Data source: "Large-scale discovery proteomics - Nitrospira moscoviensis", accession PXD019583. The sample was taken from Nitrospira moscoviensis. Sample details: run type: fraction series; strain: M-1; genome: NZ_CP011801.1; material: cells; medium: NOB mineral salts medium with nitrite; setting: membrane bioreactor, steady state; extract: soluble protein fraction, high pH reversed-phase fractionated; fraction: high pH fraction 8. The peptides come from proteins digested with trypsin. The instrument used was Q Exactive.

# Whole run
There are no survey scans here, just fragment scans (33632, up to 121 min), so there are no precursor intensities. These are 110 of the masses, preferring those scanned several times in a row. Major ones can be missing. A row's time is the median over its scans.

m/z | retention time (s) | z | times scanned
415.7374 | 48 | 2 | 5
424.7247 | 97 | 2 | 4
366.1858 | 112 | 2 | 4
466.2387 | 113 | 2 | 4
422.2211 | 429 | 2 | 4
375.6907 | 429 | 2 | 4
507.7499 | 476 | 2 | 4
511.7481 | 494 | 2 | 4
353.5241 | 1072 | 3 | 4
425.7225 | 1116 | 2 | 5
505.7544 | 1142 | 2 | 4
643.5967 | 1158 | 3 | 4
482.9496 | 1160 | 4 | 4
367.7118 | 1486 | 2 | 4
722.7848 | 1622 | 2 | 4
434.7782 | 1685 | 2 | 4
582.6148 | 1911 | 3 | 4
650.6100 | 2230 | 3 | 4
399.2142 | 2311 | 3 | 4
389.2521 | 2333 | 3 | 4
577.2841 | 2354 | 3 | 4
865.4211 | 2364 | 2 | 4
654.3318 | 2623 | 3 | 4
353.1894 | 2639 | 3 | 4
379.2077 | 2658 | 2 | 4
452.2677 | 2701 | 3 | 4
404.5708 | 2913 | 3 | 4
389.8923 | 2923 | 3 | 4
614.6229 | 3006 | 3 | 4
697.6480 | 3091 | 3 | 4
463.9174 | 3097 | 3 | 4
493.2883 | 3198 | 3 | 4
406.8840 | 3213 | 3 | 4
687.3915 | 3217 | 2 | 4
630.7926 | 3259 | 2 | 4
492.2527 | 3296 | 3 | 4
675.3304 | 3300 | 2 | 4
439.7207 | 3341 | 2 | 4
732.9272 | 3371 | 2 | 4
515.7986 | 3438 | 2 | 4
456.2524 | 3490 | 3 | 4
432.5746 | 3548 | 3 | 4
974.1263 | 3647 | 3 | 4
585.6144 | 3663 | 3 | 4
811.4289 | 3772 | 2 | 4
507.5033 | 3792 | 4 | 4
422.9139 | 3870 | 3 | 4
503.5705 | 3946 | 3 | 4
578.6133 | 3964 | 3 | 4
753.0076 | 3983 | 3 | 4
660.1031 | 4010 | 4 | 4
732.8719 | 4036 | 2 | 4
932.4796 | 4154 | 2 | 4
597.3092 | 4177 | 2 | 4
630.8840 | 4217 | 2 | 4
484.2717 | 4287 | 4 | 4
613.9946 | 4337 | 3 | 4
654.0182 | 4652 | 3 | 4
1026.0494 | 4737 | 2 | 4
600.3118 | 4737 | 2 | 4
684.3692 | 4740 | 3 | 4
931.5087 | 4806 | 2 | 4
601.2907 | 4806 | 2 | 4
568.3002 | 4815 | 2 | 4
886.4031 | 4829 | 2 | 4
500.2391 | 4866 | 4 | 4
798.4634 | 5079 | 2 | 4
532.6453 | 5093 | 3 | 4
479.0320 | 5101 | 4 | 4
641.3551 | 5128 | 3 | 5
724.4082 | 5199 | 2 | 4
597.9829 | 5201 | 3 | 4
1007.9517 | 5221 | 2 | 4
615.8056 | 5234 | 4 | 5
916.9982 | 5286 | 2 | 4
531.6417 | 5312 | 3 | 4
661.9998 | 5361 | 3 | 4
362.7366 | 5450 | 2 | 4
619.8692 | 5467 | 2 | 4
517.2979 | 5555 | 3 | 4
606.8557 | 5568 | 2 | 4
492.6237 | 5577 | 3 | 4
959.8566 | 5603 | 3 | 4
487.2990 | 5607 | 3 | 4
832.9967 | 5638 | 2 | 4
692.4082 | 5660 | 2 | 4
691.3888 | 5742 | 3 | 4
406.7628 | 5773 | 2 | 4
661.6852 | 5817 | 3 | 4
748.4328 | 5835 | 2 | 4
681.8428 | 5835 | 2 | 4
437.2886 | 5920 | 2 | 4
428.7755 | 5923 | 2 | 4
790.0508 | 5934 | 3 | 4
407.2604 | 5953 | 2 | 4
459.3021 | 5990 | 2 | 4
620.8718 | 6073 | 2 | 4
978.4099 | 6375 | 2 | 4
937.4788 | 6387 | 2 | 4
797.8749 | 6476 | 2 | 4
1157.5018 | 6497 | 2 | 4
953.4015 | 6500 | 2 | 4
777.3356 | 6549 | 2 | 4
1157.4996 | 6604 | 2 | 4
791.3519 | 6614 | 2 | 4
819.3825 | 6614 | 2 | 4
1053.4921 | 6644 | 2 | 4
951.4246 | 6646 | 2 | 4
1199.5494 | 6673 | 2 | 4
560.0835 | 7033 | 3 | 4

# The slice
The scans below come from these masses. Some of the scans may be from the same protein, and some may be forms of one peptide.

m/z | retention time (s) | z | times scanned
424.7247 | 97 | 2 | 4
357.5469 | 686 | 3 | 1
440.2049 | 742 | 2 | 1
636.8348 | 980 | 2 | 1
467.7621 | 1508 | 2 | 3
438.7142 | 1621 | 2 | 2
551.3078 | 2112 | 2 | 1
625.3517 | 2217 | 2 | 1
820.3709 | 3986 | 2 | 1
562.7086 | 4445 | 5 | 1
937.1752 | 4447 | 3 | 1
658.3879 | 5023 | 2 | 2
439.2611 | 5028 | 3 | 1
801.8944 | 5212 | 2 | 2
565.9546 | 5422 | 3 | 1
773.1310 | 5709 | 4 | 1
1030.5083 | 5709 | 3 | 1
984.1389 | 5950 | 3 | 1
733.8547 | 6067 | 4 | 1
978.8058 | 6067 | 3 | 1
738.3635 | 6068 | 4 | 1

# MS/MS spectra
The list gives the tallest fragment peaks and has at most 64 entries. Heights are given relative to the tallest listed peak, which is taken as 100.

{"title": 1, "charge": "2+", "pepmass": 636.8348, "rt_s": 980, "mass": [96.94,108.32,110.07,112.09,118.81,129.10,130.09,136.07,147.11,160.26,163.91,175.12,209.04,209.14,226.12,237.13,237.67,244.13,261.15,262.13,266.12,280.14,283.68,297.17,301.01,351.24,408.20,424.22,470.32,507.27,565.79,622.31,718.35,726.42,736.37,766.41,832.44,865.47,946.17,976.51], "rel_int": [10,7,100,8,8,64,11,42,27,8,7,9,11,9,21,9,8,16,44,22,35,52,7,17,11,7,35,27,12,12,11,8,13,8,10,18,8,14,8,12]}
Assigned peaks: 110.07 (H immonium) | 129.10 (y1-H2O) | 130.09 (y1-NH3) | 136.07 (Y immonium) | 147.11 (y1) | 244.13 (y2-NH3) | 261.15 (y2) | 262.13 (b3-H2O) | 266.12 (internal HQ) | 280.14 (b3) | 408.20 (b4) | 424.22 (y3) | 507.27 (b5) | 565.79 (y10++) | 718.35 (b8-H2O) | 736.37 (b8) | 766.41 (y7) | 865.47 (y8) | 976.51 (y9-NH3)
Best hit: AAHQVAGTLYNK
Conf.: firm

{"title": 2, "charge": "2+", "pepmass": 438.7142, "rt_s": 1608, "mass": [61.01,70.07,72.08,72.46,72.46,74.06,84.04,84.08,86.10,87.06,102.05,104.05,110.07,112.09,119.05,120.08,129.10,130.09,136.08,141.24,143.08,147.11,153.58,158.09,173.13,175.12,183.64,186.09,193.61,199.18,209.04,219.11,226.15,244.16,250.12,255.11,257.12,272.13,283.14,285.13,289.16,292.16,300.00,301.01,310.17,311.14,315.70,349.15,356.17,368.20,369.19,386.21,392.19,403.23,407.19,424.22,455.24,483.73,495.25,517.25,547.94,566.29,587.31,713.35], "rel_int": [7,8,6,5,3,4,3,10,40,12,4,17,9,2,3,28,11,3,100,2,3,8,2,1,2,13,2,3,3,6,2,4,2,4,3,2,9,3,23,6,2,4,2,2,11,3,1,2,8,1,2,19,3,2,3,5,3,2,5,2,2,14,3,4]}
Assigned peaks: 84.08 (K-NH3 immonium) | 87.06 (N immonium) | 120.08 (F immonium) | 129.10 (y1-H2O) | 130.09 (y1-NH3) | 136.08 (Y immonium) | 143.08 (internal AA) | 147.11 (y1) | 186.09 (internal AN) | 219.11 (internal FA) | 257.12 (internal AAN) | 283.14 (a2) | 292.16 (y2-H2O) | 310.17 (y2) | 311.14 (b2) | 349.15 (internal ANY) | 407.19 (y3-NH3) | 424.22 (y3) | 495.25 (y4) | 566.29 (y5) | 713.35 (y6)
Best hit: YFAANYK
Conf.: firm
Probably co-isolated: FHAVETNMPNR [z=3] - 175.12 (y1) | 285.13 (b2) | 289.16 (y2) | 356.17 (b3) | 386.21 (y3) | 455.24 (b4) | 517.25 (y4)

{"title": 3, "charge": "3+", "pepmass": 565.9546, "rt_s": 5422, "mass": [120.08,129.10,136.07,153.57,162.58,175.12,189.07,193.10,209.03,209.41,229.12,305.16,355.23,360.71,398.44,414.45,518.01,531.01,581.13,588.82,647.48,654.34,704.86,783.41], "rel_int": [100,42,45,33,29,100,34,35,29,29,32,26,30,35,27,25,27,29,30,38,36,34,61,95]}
Assigned peaks: 120.08 (F immonium) | 175.12 (y1) | 189.07 (b2) | 229.12 (internal VE) | 360.71 (y5++) | 588.82 (y9++) | 654.34 (y10++) | 704.86 (y11++)
Best hit: MGVTMVELDELFRR
Conf.: good

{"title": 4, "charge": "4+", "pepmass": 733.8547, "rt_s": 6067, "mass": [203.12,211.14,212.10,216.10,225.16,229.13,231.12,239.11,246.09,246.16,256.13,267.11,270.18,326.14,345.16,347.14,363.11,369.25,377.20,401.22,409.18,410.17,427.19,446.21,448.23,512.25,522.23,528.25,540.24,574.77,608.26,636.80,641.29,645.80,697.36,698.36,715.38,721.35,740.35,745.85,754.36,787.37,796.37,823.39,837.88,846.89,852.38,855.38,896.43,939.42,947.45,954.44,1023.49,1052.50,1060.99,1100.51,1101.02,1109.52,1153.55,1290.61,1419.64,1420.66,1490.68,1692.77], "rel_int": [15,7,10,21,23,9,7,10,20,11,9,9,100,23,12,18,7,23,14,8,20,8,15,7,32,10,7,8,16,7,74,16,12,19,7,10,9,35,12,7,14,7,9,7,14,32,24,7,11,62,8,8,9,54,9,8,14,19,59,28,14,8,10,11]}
Assigned peaks: 203.12 (internal VM-CO) | 212.10 (internal PGG) | 216.10 (internal NT) | 229.13 (y2-NH3) | 231.12 (internal VM) | 239.11 (internal HT) | 246.09 (internal MN) | 246.16 (y2) | 256.13 (internal TPG) | 267.11 (internal EH) | 270.18 (b3) | 326.14 (internal PGGN) | 345.16 (internal VMN) | 347.14 (internal MNT) | 363.11 (internal C(cam)AM) | 369.25 (b4) | 377.20 (y3) | 427.19 (internal PGGNT) | 446.21 (internal VMNT) | 448.23 (y4) | 608.26 (y5) | 636.80 (y11-H2O++) | 645.80 (y11++) | 697.36 (b7-H2O) | 698.36 (b7-NH3) | 715.38 (b7) | 721.35 (y6) | 745.85 (y13++) | 787.37 (y14-H2O++) | 796.37 (y14++) | 837.88 (y15-H2O++) | 846.89 (y15++) | 852.38 (y7) | 896.43 (y16++) | 939.42 (y8) | 1023.49 (b11-NH3) | 1052.50 (y9) | 1060.99 (y20++) | 1100.51 (y21-H2O++) | 1101.02 (y21-H2O++ isotope) | 1109.52 (y21++) | 1153.55 (y10) | 1290.61 (y11) | 1419.64 (y12) | 1490.68 (y13) | 1692.77 (y15)
Best hit: GIVVMNTPGGNTVTTAEHTLSMIC(cam)AMAR
Conf.: firm

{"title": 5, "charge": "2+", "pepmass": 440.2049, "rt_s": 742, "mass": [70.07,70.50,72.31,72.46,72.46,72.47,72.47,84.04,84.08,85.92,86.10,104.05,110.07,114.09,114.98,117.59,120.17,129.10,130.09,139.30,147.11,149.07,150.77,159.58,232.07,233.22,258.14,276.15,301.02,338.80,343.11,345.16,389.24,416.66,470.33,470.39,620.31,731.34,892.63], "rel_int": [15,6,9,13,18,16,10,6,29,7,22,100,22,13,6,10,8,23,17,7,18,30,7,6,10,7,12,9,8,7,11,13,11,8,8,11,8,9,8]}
Assigned peaks: 84.04 (E-H2O immonium) | 84.08 (K-NH3 immonium) | 86.10 (L/I immonium) | 104.05 (M immonium) | 129.10 (y1-H2O) | 130.09 (y1-NH3) | 147.11 (y1) | 258.14 (y2-H2O) | 276.15 (y2) | 345.16 (internal C(cam)AL) | 389.24 (y3) | 620.31 (y5) | 731.34 (y6-NH3)
Best hit: MQC(cam)ALEK
Conf.: firm

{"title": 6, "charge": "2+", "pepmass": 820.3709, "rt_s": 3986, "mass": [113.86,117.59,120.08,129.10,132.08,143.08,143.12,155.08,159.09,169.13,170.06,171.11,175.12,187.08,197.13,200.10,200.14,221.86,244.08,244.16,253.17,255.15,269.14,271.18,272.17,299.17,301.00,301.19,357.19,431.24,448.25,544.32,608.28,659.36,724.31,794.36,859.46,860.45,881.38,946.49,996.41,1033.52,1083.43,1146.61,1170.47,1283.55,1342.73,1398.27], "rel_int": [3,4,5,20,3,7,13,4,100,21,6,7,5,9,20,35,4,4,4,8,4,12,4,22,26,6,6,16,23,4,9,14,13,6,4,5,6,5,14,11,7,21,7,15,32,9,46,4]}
Assigned peaks: 120.08 (F immonium) | 129.10 (y1-H2O) | 143.12 (a2) | 155.08 (internal GP) | 159.09 (W immonium) | 171.11 (b2) | 244.16 (y2) | 301.19 (y3) | 357.19 (b3) | 431.24 (y4-NH3) | 448.25 (y4) | 608.28 (y5) | 794.36 (y7) | 881.38 (y8) | 996.41 (y9) | 1083.43 (y10) | 1170.47 (y11) | 1283.55 (y12)
Best hit: AVWLSSDSADC(cam)FGPK
Conf.: firm
Probably co-isolated: AAGVPVLSSTVDIANAR [z=2] - 143.08 (b2) | 175.12 (y1) | 200.10 (b3) | 299.17 (b4) | 544.32 (y5) | 859.46 (y8) | 946.49 (y9) | 1033.52 (y10) | 1146.61 (y11) | 1342.73 (y13)

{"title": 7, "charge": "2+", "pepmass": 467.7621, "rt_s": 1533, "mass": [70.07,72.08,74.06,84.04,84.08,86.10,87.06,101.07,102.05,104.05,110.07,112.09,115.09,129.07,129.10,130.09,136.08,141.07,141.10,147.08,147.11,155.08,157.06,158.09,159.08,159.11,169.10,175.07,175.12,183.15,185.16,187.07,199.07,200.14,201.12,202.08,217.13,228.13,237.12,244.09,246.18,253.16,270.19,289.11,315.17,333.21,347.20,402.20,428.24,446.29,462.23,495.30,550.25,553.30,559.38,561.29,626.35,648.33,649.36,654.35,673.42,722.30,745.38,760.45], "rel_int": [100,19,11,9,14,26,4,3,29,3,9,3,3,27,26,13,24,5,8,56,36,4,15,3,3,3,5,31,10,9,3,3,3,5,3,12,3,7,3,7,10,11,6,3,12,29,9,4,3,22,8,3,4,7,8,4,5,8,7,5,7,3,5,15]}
Assigned peaks: 72.08 (V immonium) | 84.08 (K-NH3 immonium) | 86.10 (L/I immonium) | 87.06 (N immonium) | 129.10 (y1-H2O) | 130.09 (y1-NH3) | 147.08 (a2) | 147.11 (y1) | 157.06 (b2-H2O) | 175.07 (b2) | 244.09 (b3-H2O) | 246.18 (y2) | 289.11 (internal SSN) | 315.17 (internal SNI) | 333.21 (y3) | 402.20 (internal SSNI) | 428.24 (internal SNIL) | 446.29 (y4) | 559.38 (y5) | 673.42 (y6) | 760.45 (y7)
Best hit: SSSNILSVK
Conf.: firm
Probably co-isolated: LRPGETPSVDTAR [z=3] - 175.12 (y1) | 270.19 (b2) | 347.20 (y3) | 462.23 (y4) | 553.30 (b5) | 561.29 (y5) | 648.33 (y6) | 745.38 (y7)

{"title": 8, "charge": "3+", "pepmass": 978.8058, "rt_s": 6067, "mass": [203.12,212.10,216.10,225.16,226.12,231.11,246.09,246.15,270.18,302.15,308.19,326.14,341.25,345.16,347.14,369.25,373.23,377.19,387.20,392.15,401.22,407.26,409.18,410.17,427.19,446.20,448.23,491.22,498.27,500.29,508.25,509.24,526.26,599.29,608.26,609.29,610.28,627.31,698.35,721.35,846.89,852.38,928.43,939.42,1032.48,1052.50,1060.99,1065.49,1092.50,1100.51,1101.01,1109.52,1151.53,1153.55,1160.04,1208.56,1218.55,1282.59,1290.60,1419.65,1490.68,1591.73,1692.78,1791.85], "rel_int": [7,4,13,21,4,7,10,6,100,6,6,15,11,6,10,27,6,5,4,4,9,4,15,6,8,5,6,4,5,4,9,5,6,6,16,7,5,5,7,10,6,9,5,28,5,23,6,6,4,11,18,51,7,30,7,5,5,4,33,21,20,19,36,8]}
Assigned peaks: 203.12 (internal VM-CO) | 212.10 (internal PGG) | 216.10 (internal NT) | 231.11 (internal VM) | 246.09 (internal MN) | 246.15 (y2) | 270.18 (b3) | 326.14 (internal PGGN) | 341.25 (a4) | 345.16 (internal VMN) | 347.14 (internal MNT) | 369.25 (b4) | 377.19 (y3) | 427.19 (internal PGGNT) | 446.20 (internal VMNT) | 448.23 (y4) | 500.29 (b5) | 526.26 (internal PGGNTV) | 608.26 (y5) | 698.35 (b7-NH3) | 721.35 (y6) | 846.89 (y15++) | 852.38 (y7) | 939.42 (y8) | 1032.48 (y19++) | 1052.50 (y9) | 1060.99 (y20++) | 1100.51 (y21-H2O++) | 1101.01 (y21-NH3++) | 1109.52 (y21++) | 1151.53 (y22-NH3++) | 1153.55 (y10) | 1160.04 (y22++) | 1208.56 (y23-NH3++) | 1282.59 (y24++) | 1290.60 (y11) | 1419.65 (y12) | 1490.68 (y13) | 1591.73 (y14) | 1692.78 (y15) | 1791.85 (y16)
Best hit: GIVVMNTPGGNTVTTAEHTLSMIC(cam)AMAR as its M+2 isotope
Conf.: firm

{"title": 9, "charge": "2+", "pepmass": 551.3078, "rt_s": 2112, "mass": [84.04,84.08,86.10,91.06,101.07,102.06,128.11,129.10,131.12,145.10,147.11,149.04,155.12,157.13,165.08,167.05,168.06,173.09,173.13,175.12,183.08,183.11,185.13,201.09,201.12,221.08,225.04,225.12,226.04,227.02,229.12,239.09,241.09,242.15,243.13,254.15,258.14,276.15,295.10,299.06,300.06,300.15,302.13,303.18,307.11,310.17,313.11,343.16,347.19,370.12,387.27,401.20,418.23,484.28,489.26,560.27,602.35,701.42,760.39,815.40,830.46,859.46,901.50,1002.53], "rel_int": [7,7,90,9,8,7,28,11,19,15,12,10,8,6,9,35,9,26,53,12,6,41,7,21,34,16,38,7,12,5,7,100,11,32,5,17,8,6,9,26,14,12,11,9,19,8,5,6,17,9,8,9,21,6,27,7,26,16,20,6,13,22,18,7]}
Assigned peaks: 84.04 (E-H2O immonium) | 84.08 (K-NH3 immonium) | 86.10 (L/I immonium) | 102.06 (E immonium) | 129.10 (y1-H2O) | 147.11 (y1) | 173.13 (a2) | 183.11 (b2-H2O) | 201.12 (b2) | 254.15 (b3-H2O) | 258.14 (y2-H2O) | 276.15 (y2) | 300.15 (internal AEV) | 302.13 (internal TAE) | 343.16 (internal AAAE) | 347.19 (y3) | 401.20 (b4) | 418.23 (y4) | 489.26 (y5) | 602.35 (y6) | 701.42 (y7) | 830.46 (y8) | 901.50 (y9) | 1002.53 (y10)
Best hit: VTAEVIAAAEK
Conf.: firm

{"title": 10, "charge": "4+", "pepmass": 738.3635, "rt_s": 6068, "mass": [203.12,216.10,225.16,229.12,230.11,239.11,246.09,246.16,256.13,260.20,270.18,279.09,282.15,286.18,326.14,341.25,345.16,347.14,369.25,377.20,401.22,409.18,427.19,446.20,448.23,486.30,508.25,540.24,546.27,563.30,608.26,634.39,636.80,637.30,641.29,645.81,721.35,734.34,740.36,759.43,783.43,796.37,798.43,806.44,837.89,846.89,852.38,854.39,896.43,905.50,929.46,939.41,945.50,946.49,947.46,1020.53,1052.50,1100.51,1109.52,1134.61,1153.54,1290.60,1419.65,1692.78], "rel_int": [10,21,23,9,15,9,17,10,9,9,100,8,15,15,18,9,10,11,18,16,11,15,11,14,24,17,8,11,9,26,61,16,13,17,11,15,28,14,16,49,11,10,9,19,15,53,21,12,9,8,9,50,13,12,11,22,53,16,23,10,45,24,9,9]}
Assigned peaks: 216.10 (internal NT) | 239.11 (internal HT) | 246.16 (y2) | 256.13 (internal TPG) | 270.18 (b3) | 326.14 (internal PGGN) | 341.25 (a4) | 345.16 (internal IC(cam)A) | 369.25 (b4) | 377.20 (y3) | 427.19 (internal PGGNT) | 448.23 (y4) | 608.26 (y5) | 636.80 (y11-H2O++) | 637.30 (y11-NH3++) | 645.81 (y11++) | 721.35 (y6) | 796.37 (y14++) | 837.89 (y15-H2O++) | 846.89 (y15++) | 852.38 (y7) | 896.43 (y16++) | 939.41 (y8) | 1052.50 (y9) | 1100.51 (y21-H2O++) | 1109.52 (y21++) | 1153.54 (y10) | 1290.60 (y11) | 1419.65 (y12) | 1692.78 (y15)
Best hit: GIVVM(ox)NTPGGNTVTTAEHTLSMIC(cam)AMAR as its M+2 isotope
Conf.: fair
Alternative assignments: GIVVM(ox)N(deam)TPGGNTVTTAEHTLSMIC(cam)AMAR as its M+1 isotope - speculative

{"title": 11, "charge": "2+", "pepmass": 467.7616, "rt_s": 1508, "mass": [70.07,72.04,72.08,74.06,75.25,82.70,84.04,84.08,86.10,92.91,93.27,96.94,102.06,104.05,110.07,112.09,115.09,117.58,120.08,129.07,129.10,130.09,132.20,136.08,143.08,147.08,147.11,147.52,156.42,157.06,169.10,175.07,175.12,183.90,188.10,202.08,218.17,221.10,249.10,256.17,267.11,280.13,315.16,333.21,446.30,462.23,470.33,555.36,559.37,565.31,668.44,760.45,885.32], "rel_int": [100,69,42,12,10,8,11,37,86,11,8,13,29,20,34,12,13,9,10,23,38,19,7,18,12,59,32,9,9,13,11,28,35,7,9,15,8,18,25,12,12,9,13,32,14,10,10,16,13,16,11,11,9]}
The same precursor as scan 7 and at about the same time. The peaks in common include that scan's b2, y1, y3, y4, y5 and y7.
Assigned peaks: 72.08 (V immonium) | 84.08 (K-NH3 immonium) | 86.10 (L/I immonium) | 129.10 (y1-H2O) | 130.09 (y1-NH3) | 147.08 (a2) | 147.11 (y1) | 157.06 (b2-H2O) | 175.07 (b2) | 315.16 (internal SNI) | 333.21 (y3) | 446.30 (y4) | 559.37 (y5) | 760.45 (y7)
Best hit: SSSNILSVK
Conf.: firm

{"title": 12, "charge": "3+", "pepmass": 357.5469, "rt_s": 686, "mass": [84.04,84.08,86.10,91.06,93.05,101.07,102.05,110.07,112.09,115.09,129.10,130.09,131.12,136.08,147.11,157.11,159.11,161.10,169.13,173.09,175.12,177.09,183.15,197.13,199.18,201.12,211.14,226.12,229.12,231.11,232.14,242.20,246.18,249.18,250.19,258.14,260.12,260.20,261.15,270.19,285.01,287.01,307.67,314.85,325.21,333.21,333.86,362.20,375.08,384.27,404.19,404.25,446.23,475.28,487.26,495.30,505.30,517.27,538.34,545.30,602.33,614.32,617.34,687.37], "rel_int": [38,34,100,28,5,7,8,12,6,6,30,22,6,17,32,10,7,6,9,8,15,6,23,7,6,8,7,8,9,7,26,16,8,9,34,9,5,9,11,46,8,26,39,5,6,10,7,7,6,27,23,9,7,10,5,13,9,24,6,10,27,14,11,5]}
Assigned peaks: 84.04 (Q-NH3 immonium) | 84.08 (K-NH3 immonium) | 86.10 (L/I immonium) | 101.07 (Q immonium) | 112.09 (R-NH3 immonium) | 129.10 (y1-H2O) | 130.09 (y1-NH3) | 147.11 (y1) | 175.12 (b3-H2O++) | 242.20 (a2) | 246.18 (y2) | 258.14 (internal ASV) | 260.12 (internal TAS) | 270.19 (b2) | 333.21 (y3) | 404.25 (y4) | 495.30 (b4) | 505.30 (y5) | 687.37 (y7-NH3)
Best hit: RIPQATASVK
Conf.: firm

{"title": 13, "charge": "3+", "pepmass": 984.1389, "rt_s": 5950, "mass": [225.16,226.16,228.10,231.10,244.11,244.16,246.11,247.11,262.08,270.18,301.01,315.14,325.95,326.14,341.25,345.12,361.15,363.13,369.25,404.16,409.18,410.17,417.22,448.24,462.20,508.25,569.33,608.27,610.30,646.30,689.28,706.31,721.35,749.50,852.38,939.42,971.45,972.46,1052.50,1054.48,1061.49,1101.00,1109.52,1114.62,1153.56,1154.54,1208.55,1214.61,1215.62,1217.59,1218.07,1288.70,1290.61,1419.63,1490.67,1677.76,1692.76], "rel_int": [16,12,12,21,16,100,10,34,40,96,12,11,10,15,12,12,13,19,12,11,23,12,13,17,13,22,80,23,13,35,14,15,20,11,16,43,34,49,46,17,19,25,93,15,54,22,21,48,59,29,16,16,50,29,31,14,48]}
Assigned peaks: 270.18 (b3) | 341.25 (a4) | 345.12 (internal M(ox)NT-H2O) | 361.15 (internal VM(ox)N) | 363.13 (internal M(ox)NT) | 369.25 (b4) | 448.24 (y4) | 462.20 (internal VM(ox)NT) | 608.27 (y5) | 721.35 (y6) | 852.38 (y7) | 939.42 (y8) | 1052.50 (y9) | 1101.00 (y21-NH3++) | 1109.52 (y21++) | 1153.56 (y10) | 1208.55 (y23-NH3++) | 1290.61 (y11) | 1419.63 (y12) | 1490.67 (y13) | 1692.76 (y15)
Best hit: GIVVM(ox)NTPGGNTVTTAEHTLSMIC(cam)AMAR as its M+2 isotope
Conf.: firm

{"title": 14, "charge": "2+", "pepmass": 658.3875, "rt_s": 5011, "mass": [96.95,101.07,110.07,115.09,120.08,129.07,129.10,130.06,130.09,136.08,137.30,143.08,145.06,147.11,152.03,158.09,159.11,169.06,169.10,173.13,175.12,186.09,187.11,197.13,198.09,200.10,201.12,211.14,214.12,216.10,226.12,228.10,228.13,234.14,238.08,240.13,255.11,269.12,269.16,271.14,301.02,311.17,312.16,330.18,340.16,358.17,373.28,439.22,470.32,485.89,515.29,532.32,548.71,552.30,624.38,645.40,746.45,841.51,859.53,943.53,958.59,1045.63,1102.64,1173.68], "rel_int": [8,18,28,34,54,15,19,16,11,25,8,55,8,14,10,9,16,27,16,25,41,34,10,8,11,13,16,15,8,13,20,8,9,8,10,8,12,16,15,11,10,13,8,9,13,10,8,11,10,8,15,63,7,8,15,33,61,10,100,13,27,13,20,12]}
Assigned peaks: 101.07 (internal AG-CO) | 115.09 (a2) | 120.08 (F immonium) | 129.07 (internal AG) | 143.08 (b2) | 145.06 (internal GS) | 158.09 (y1-NH3) | 175.12 (y1) | 198.09 (internal AGS-H2O) | 200.10 (internal AAG) | 211.14 (internal LP) | 214.12 (b3) | 216.10 (internal AGS) | 271.14 (b4) | 330.18 (a5) | 340.16 (b5-H2O) | 358.17 (b5) | 439.22 (b6-H2O) | 515.29 (y4-NH3) | 532.32 (y4) | 552.30 (b7-H2O) | 645.40 (y5) | 746.45 (y6) | 859.53 (y7) | 958.59 (y8) | 1045.63 (y9) | 1102.64 (y10) | 1173.68 (y11)
Best hit: AAAGSVLTLPIFR
Conf.: firm

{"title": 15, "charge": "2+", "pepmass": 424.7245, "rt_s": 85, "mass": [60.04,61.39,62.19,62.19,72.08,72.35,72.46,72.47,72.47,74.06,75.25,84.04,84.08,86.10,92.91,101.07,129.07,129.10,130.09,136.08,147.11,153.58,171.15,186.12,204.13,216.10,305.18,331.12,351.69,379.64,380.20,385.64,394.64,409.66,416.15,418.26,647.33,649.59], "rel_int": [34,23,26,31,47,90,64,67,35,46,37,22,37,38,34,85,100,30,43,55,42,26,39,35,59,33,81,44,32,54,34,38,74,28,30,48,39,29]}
Assigned peaks: 60.04 (S immonium) | 74.06 (T immonium) | 84.04 (Q-NH3 immonium) | 84.08 (K-NH3 immonium) | 86.10 (L/I immonium) | 101.07 (a2) | 129.07 (b2) | 129.10 (y1-H2O) | 130.09 (y1-NH3) | 147.11 (y1) | 186.12 (y2-H2O) | 204.13 (y2) | 216.10 (b3) | 305.18 (y3) | 351.69 (y7-H2O++) | 380.20 (y8-H2O++) | 418.26 (y4)
Best hit: AGSSQLTGK
Conf.: firm

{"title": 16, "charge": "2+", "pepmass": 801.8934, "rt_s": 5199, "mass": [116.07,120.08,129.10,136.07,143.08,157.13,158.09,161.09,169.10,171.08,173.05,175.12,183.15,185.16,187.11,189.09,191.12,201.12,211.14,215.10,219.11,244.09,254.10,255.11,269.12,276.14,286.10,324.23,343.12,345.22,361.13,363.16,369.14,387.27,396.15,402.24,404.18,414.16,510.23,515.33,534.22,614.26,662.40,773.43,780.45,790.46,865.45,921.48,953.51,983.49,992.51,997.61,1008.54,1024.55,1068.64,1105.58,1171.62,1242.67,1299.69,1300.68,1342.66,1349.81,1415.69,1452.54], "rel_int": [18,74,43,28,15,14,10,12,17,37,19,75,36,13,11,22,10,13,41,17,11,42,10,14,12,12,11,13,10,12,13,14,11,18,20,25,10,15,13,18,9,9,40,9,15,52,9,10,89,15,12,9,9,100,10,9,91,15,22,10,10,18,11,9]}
Assigned peaks: 120.08 (F immonium) | 136.07 (Y immonium) | 158.09 (y1-NH3) | 161.09 (a2) | 171.08 (b2-H2O) | 173.05 (internal DG) | 175.12 (y1) | 189.09 (b2) | 191.12 (internal AF-CO) | 219.11 (internal AF) | 244.09 (internal DGA) | 276.14 (internal QF) | 286.10 (b3-H2O) | 343.12 (b4-H2O) | 345.22 (y3) | 361.13 (b4) | 363.16 (internal AYQ) | 402.24 (y4) | 414.16 (b5-H2O) | 510.23 (internal FAYQ) | 515.33 (y5) | 662.40 (y6) | 773.43 (y7-NH3) | 790.46 (y7) | 953.51 (y8) | 1024.55 (y9) | 1171.62 (y10) | 1242.67 (y11) | 1299.69 (y12)
Best hit: STDGAFAYQFLGGIR
Conf.: firm

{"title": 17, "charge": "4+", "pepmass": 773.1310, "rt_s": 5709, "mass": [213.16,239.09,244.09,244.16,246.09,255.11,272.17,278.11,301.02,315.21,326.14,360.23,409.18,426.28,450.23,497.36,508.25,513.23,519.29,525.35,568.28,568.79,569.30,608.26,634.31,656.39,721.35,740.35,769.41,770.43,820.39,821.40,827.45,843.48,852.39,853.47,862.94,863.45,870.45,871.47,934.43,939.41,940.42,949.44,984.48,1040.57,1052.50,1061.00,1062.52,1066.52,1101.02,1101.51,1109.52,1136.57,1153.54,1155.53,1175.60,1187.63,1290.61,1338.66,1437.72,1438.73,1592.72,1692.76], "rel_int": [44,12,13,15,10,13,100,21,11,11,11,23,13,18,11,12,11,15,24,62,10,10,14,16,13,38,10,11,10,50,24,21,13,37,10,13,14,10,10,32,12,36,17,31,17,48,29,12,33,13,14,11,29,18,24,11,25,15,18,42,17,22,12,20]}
Assigned peaks: 326.14 (internal PGGN) | 426.28 (b4) | 497.36 (a5) | 525.35 (b5) | 568.28 (y10-H2O++) | 608.26 (y5) | 656.39 (b6) | 721.35 (y6) | 770.43 (b7) | 843.48 (a8) | 852.39 (y7) | 853.47 (b8-H2O) | 871.47 (b8) | 939.41 (y8) | 1052.50 (y9) | 1061.00 (y20++) | 1101.02 (y21-NH3++) | 1109.52 (y21++) | 1153.54 (y10) | 1175.60 (b23-H2O++) | 1290.61 (y11) | 1692.76 (y15)
Best hit: RGIVVMNTPGGNTVTTAEHTLSMIC(cam)AMAR as its M+1 isotope
Conf.: firm

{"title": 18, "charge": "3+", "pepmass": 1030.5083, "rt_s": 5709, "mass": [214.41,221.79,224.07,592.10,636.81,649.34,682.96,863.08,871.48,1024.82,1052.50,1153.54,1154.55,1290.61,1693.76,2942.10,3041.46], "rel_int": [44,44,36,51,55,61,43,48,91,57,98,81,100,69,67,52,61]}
Assigned peaks: 636.81 (y11-H2O++) | 649.34 (b13++) | 871.48 (b8) | 1052.50 (y9) | 1153.54 (y10) | 1290.61 (y11)
Best hit: RGIVVMNTPGGNTVTTAEHTLSMIC(cam)AMAR as its M+1 isotope
Conf.: tentative

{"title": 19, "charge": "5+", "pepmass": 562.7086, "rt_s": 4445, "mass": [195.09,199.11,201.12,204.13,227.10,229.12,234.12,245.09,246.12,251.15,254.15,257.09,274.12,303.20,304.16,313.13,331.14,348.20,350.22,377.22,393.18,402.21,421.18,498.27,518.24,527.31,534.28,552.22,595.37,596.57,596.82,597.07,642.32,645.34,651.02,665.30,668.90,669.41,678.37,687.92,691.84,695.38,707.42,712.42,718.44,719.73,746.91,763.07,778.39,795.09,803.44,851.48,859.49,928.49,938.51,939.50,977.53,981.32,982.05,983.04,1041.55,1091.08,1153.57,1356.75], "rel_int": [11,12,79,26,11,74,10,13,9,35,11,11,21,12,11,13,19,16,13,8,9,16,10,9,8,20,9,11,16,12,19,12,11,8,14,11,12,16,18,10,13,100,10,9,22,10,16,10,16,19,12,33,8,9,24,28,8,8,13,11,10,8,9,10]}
Assigned peaks: 201.12 (a2) | 204.13 (y2) | 229.12 (b2) | 254.15 (internal PGV) | 303.20 (y3) | 421.18 (internal PEGH) | 498.27 (y14+++) | 552.22 (internal PEGHM) | 665.30 (internal PEGHML) | 678.37 (y13++) | 719.73 (y20+++) | 746.91 (y14++) | 795.09 (y22+++) | 803.44 (y15++) | 851.48 (y16-NH3++) | 982.05 (y18++)
Best hit: VEVVPEGHMLLIHNIDRPGVIGMVGK
Conf.: good

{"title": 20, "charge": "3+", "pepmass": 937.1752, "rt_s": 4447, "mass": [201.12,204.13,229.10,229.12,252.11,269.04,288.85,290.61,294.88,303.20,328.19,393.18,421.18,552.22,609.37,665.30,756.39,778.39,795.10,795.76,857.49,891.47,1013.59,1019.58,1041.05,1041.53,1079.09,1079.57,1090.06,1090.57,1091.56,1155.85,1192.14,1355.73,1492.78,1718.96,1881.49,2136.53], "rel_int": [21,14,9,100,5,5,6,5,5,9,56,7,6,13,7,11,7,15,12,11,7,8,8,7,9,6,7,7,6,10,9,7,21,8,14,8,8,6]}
Same neutral mass as scan 19, in a different charge state and at about the same time. The peaks in common include that scan's b2, y2 and y3.
Assigned peaks: 201.12 (a2) | 204.13 (y2) | 229.12 (b2) | 252.11 (internal HN) | 303.20 (y3) | 328.19 (b3) | 421.18 (internal PEGH) | 552.22 (internal PEGHM) | 665.30 (internal PEGHML) | 857.49 (y9) | 1013.59 (y10) | 1079.09 (y20++) | 1091.56 (b10) | 1192.14 (y22++) | 1355.73 (y13) | 1492.78 (y14) | 1718.96 (y16)
Best hit: VEVVPEGHMLLIHNIDRPGVIGMVGK
Conf.: good

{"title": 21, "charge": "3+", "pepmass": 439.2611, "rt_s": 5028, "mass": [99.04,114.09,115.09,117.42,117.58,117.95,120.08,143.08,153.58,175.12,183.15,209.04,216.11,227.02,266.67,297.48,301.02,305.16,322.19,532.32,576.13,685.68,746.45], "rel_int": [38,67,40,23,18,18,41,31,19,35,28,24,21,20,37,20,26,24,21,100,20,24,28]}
Same neutral mass as scan 14, in a different charge state and at about the same time. The peaks in common include that scan's b2, y1, y4 and y6.
Assigned peaks: 115.09 (a2) | 120.08 (F immonium) | 143.08 (b2) | 175.12 (y1) | 266.67 (y4++) | 305.16 (y2-NH3) | 322.19 (y2) | 532.32 (y4) | 746.45 (y6)
Best hit: AAAGSVLTLPIFR
Conf.: good

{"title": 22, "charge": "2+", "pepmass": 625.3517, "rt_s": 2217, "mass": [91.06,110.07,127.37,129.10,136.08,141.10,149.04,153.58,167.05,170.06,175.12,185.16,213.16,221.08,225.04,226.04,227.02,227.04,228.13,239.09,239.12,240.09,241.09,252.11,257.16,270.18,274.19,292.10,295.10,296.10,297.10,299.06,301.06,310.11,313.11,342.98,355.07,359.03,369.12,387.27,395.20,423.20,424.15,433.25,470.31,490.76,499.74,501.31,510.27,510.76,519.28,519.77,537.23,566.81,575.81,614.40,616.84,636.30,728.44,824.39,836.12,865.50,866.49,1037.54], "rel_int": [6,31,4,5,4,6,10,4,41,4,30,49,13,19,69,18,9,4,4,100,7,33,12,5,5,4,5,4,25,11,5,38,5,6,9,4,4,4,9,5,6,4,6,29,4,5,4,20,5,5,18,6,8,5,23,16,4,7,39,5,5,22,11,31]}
Assigned peaks: 110.07 (H immonium) | 175.12 (y1) | 185.16 (a2) | 213.16 (b2) | 228.13 (internal NI) | 252.11 (internal HN) | 257.16 (y2-NH3) | 270.18 (b3) | 274.19 (y2) | 310.11 (internal GDH) | 387.27 (y3) | 423.20 (internal LGDH) | 424.15 (internal GDHN) | 433.25 (y7++) | 490.76 (y8++) | 501.31 (y4) | 510.27 (y9-H2O++) | 510.76 (y9-NH3++) | 519.28 (y9++) | 566.81 (y10-H2O++) | 575.81 (y10++) | 614.40 (y5) | 616.84 (p-NH3++) | 636.30 (b6) | 728.44 (y6) | 865.50 (y7) | 1037.54 (y9)
Best hit: VLGDHNINIVR
Conf.: firm

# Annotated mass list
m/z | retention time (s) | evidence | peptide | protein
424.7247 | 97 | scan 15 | AGSSQLTGK | Outer membrane protein beta-barrel domain-containing protein (A0A0K2GJ06)
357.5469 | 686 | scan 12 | RIPQATASVK | serA
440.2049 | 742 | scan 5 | MQC(cam)ALEK | serA
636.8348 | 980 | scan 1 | AAHQVAGTLYNK | serA
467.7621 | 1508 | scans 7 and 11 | SSSNILSVK | serA
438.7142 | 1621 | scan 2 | YFAANYK | Outer membrane protein beta-barrel domain-containing protein (A0A0K2GJ06)
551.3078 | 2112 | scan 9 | VTAEVIAAAEK | serA
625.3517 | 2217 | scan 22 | VLGDHNINIVR | serA
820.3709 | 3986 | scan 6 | AVWLSSDSADC(cam)FGPK | Putative 23S rRNA methyltransferase RlmB (A0A0K2GFD9)
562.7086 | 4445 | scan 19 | VEVVPEGHMLLIHNIDRPGVIGMVGK | serA
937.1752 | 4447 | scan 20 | VEVVPEGHMLLIHNIDRPGVIGMVGK | serA
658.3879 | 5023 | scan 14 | AAAGSVLTLPIFR | Putative 23S rRNA methyltransferase RlmB (A0A0K2GFD9)
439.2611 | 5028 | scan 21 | AAAGSVLTLPIFR | Putative 23S rRNA methyltransferase RlmB (A0A0K2GFD9)
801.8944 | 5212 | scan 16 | STDGAFAYQFLGGIR | Outer membrane protein beta-barrel domain-containing protein (A0A0K2GJ06)
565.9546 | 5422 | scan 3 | MGVTMVELDELFRR | serA
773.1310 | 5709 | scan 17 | RGIVVMNTPGGNTVTTAEHTLSMIC(cam)AMAR as its M+1 isotope | serA
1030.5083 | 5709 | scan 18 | RGIVVMNTPGGNTVTTAEHTLSMIC(cam)AMAR as its M+1 isotope (uncertain) | serA, if the peptide is right
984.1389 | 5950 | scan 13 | GIVVM(ox)NTPGGNTVTTAEHTLSMIC(cam)AMAR as its M+2 isotope | serA
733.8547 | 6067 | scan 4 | GIVVMNTPGGNTVTTAEHTLSMIC(cam)AMAR | serA
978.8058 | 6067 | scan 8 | GIVVMNTPGGNTVTTAEHTLSMIC(cam)AMAR as its M+2 isotope | serA
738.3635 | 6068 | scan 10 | GIVVM(ox)NTPGGNTVTTAEHTLSMIC(cam)AMAR as its M+2 isotope (uncertain) | serA

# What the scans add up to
- Scans 1, 3, 4, 5, 7, 8, 9, 10, 11, 12, 13, 17, 19, 20 and 22: 10 peptides of D-3-phosphoglycerate dehydrogenase (serA, A0A0K2GHQ9). These scans cover residues 57-67, 89-127, 184-197, 426-437, 450-493 and 518-526 of its 531 residues. Scan 18 may belong here too.
- Scans 2, 15 and 16: 3 peptides of Outer membrane protein beta-barrel domain-containing protein (NITMOv2_4554, A0A0K2GJ06). These scans cover residues 159-182 and 197-203 of its 233 residues.
- Scans 6, 14 and 21: 2 peptides of Putative 23S rRNA methyltransferase RlmB (NITMOv2_3165, A0A0K2GFD9). These scans cover residues 147-161 and 165-177 of its 267 residues.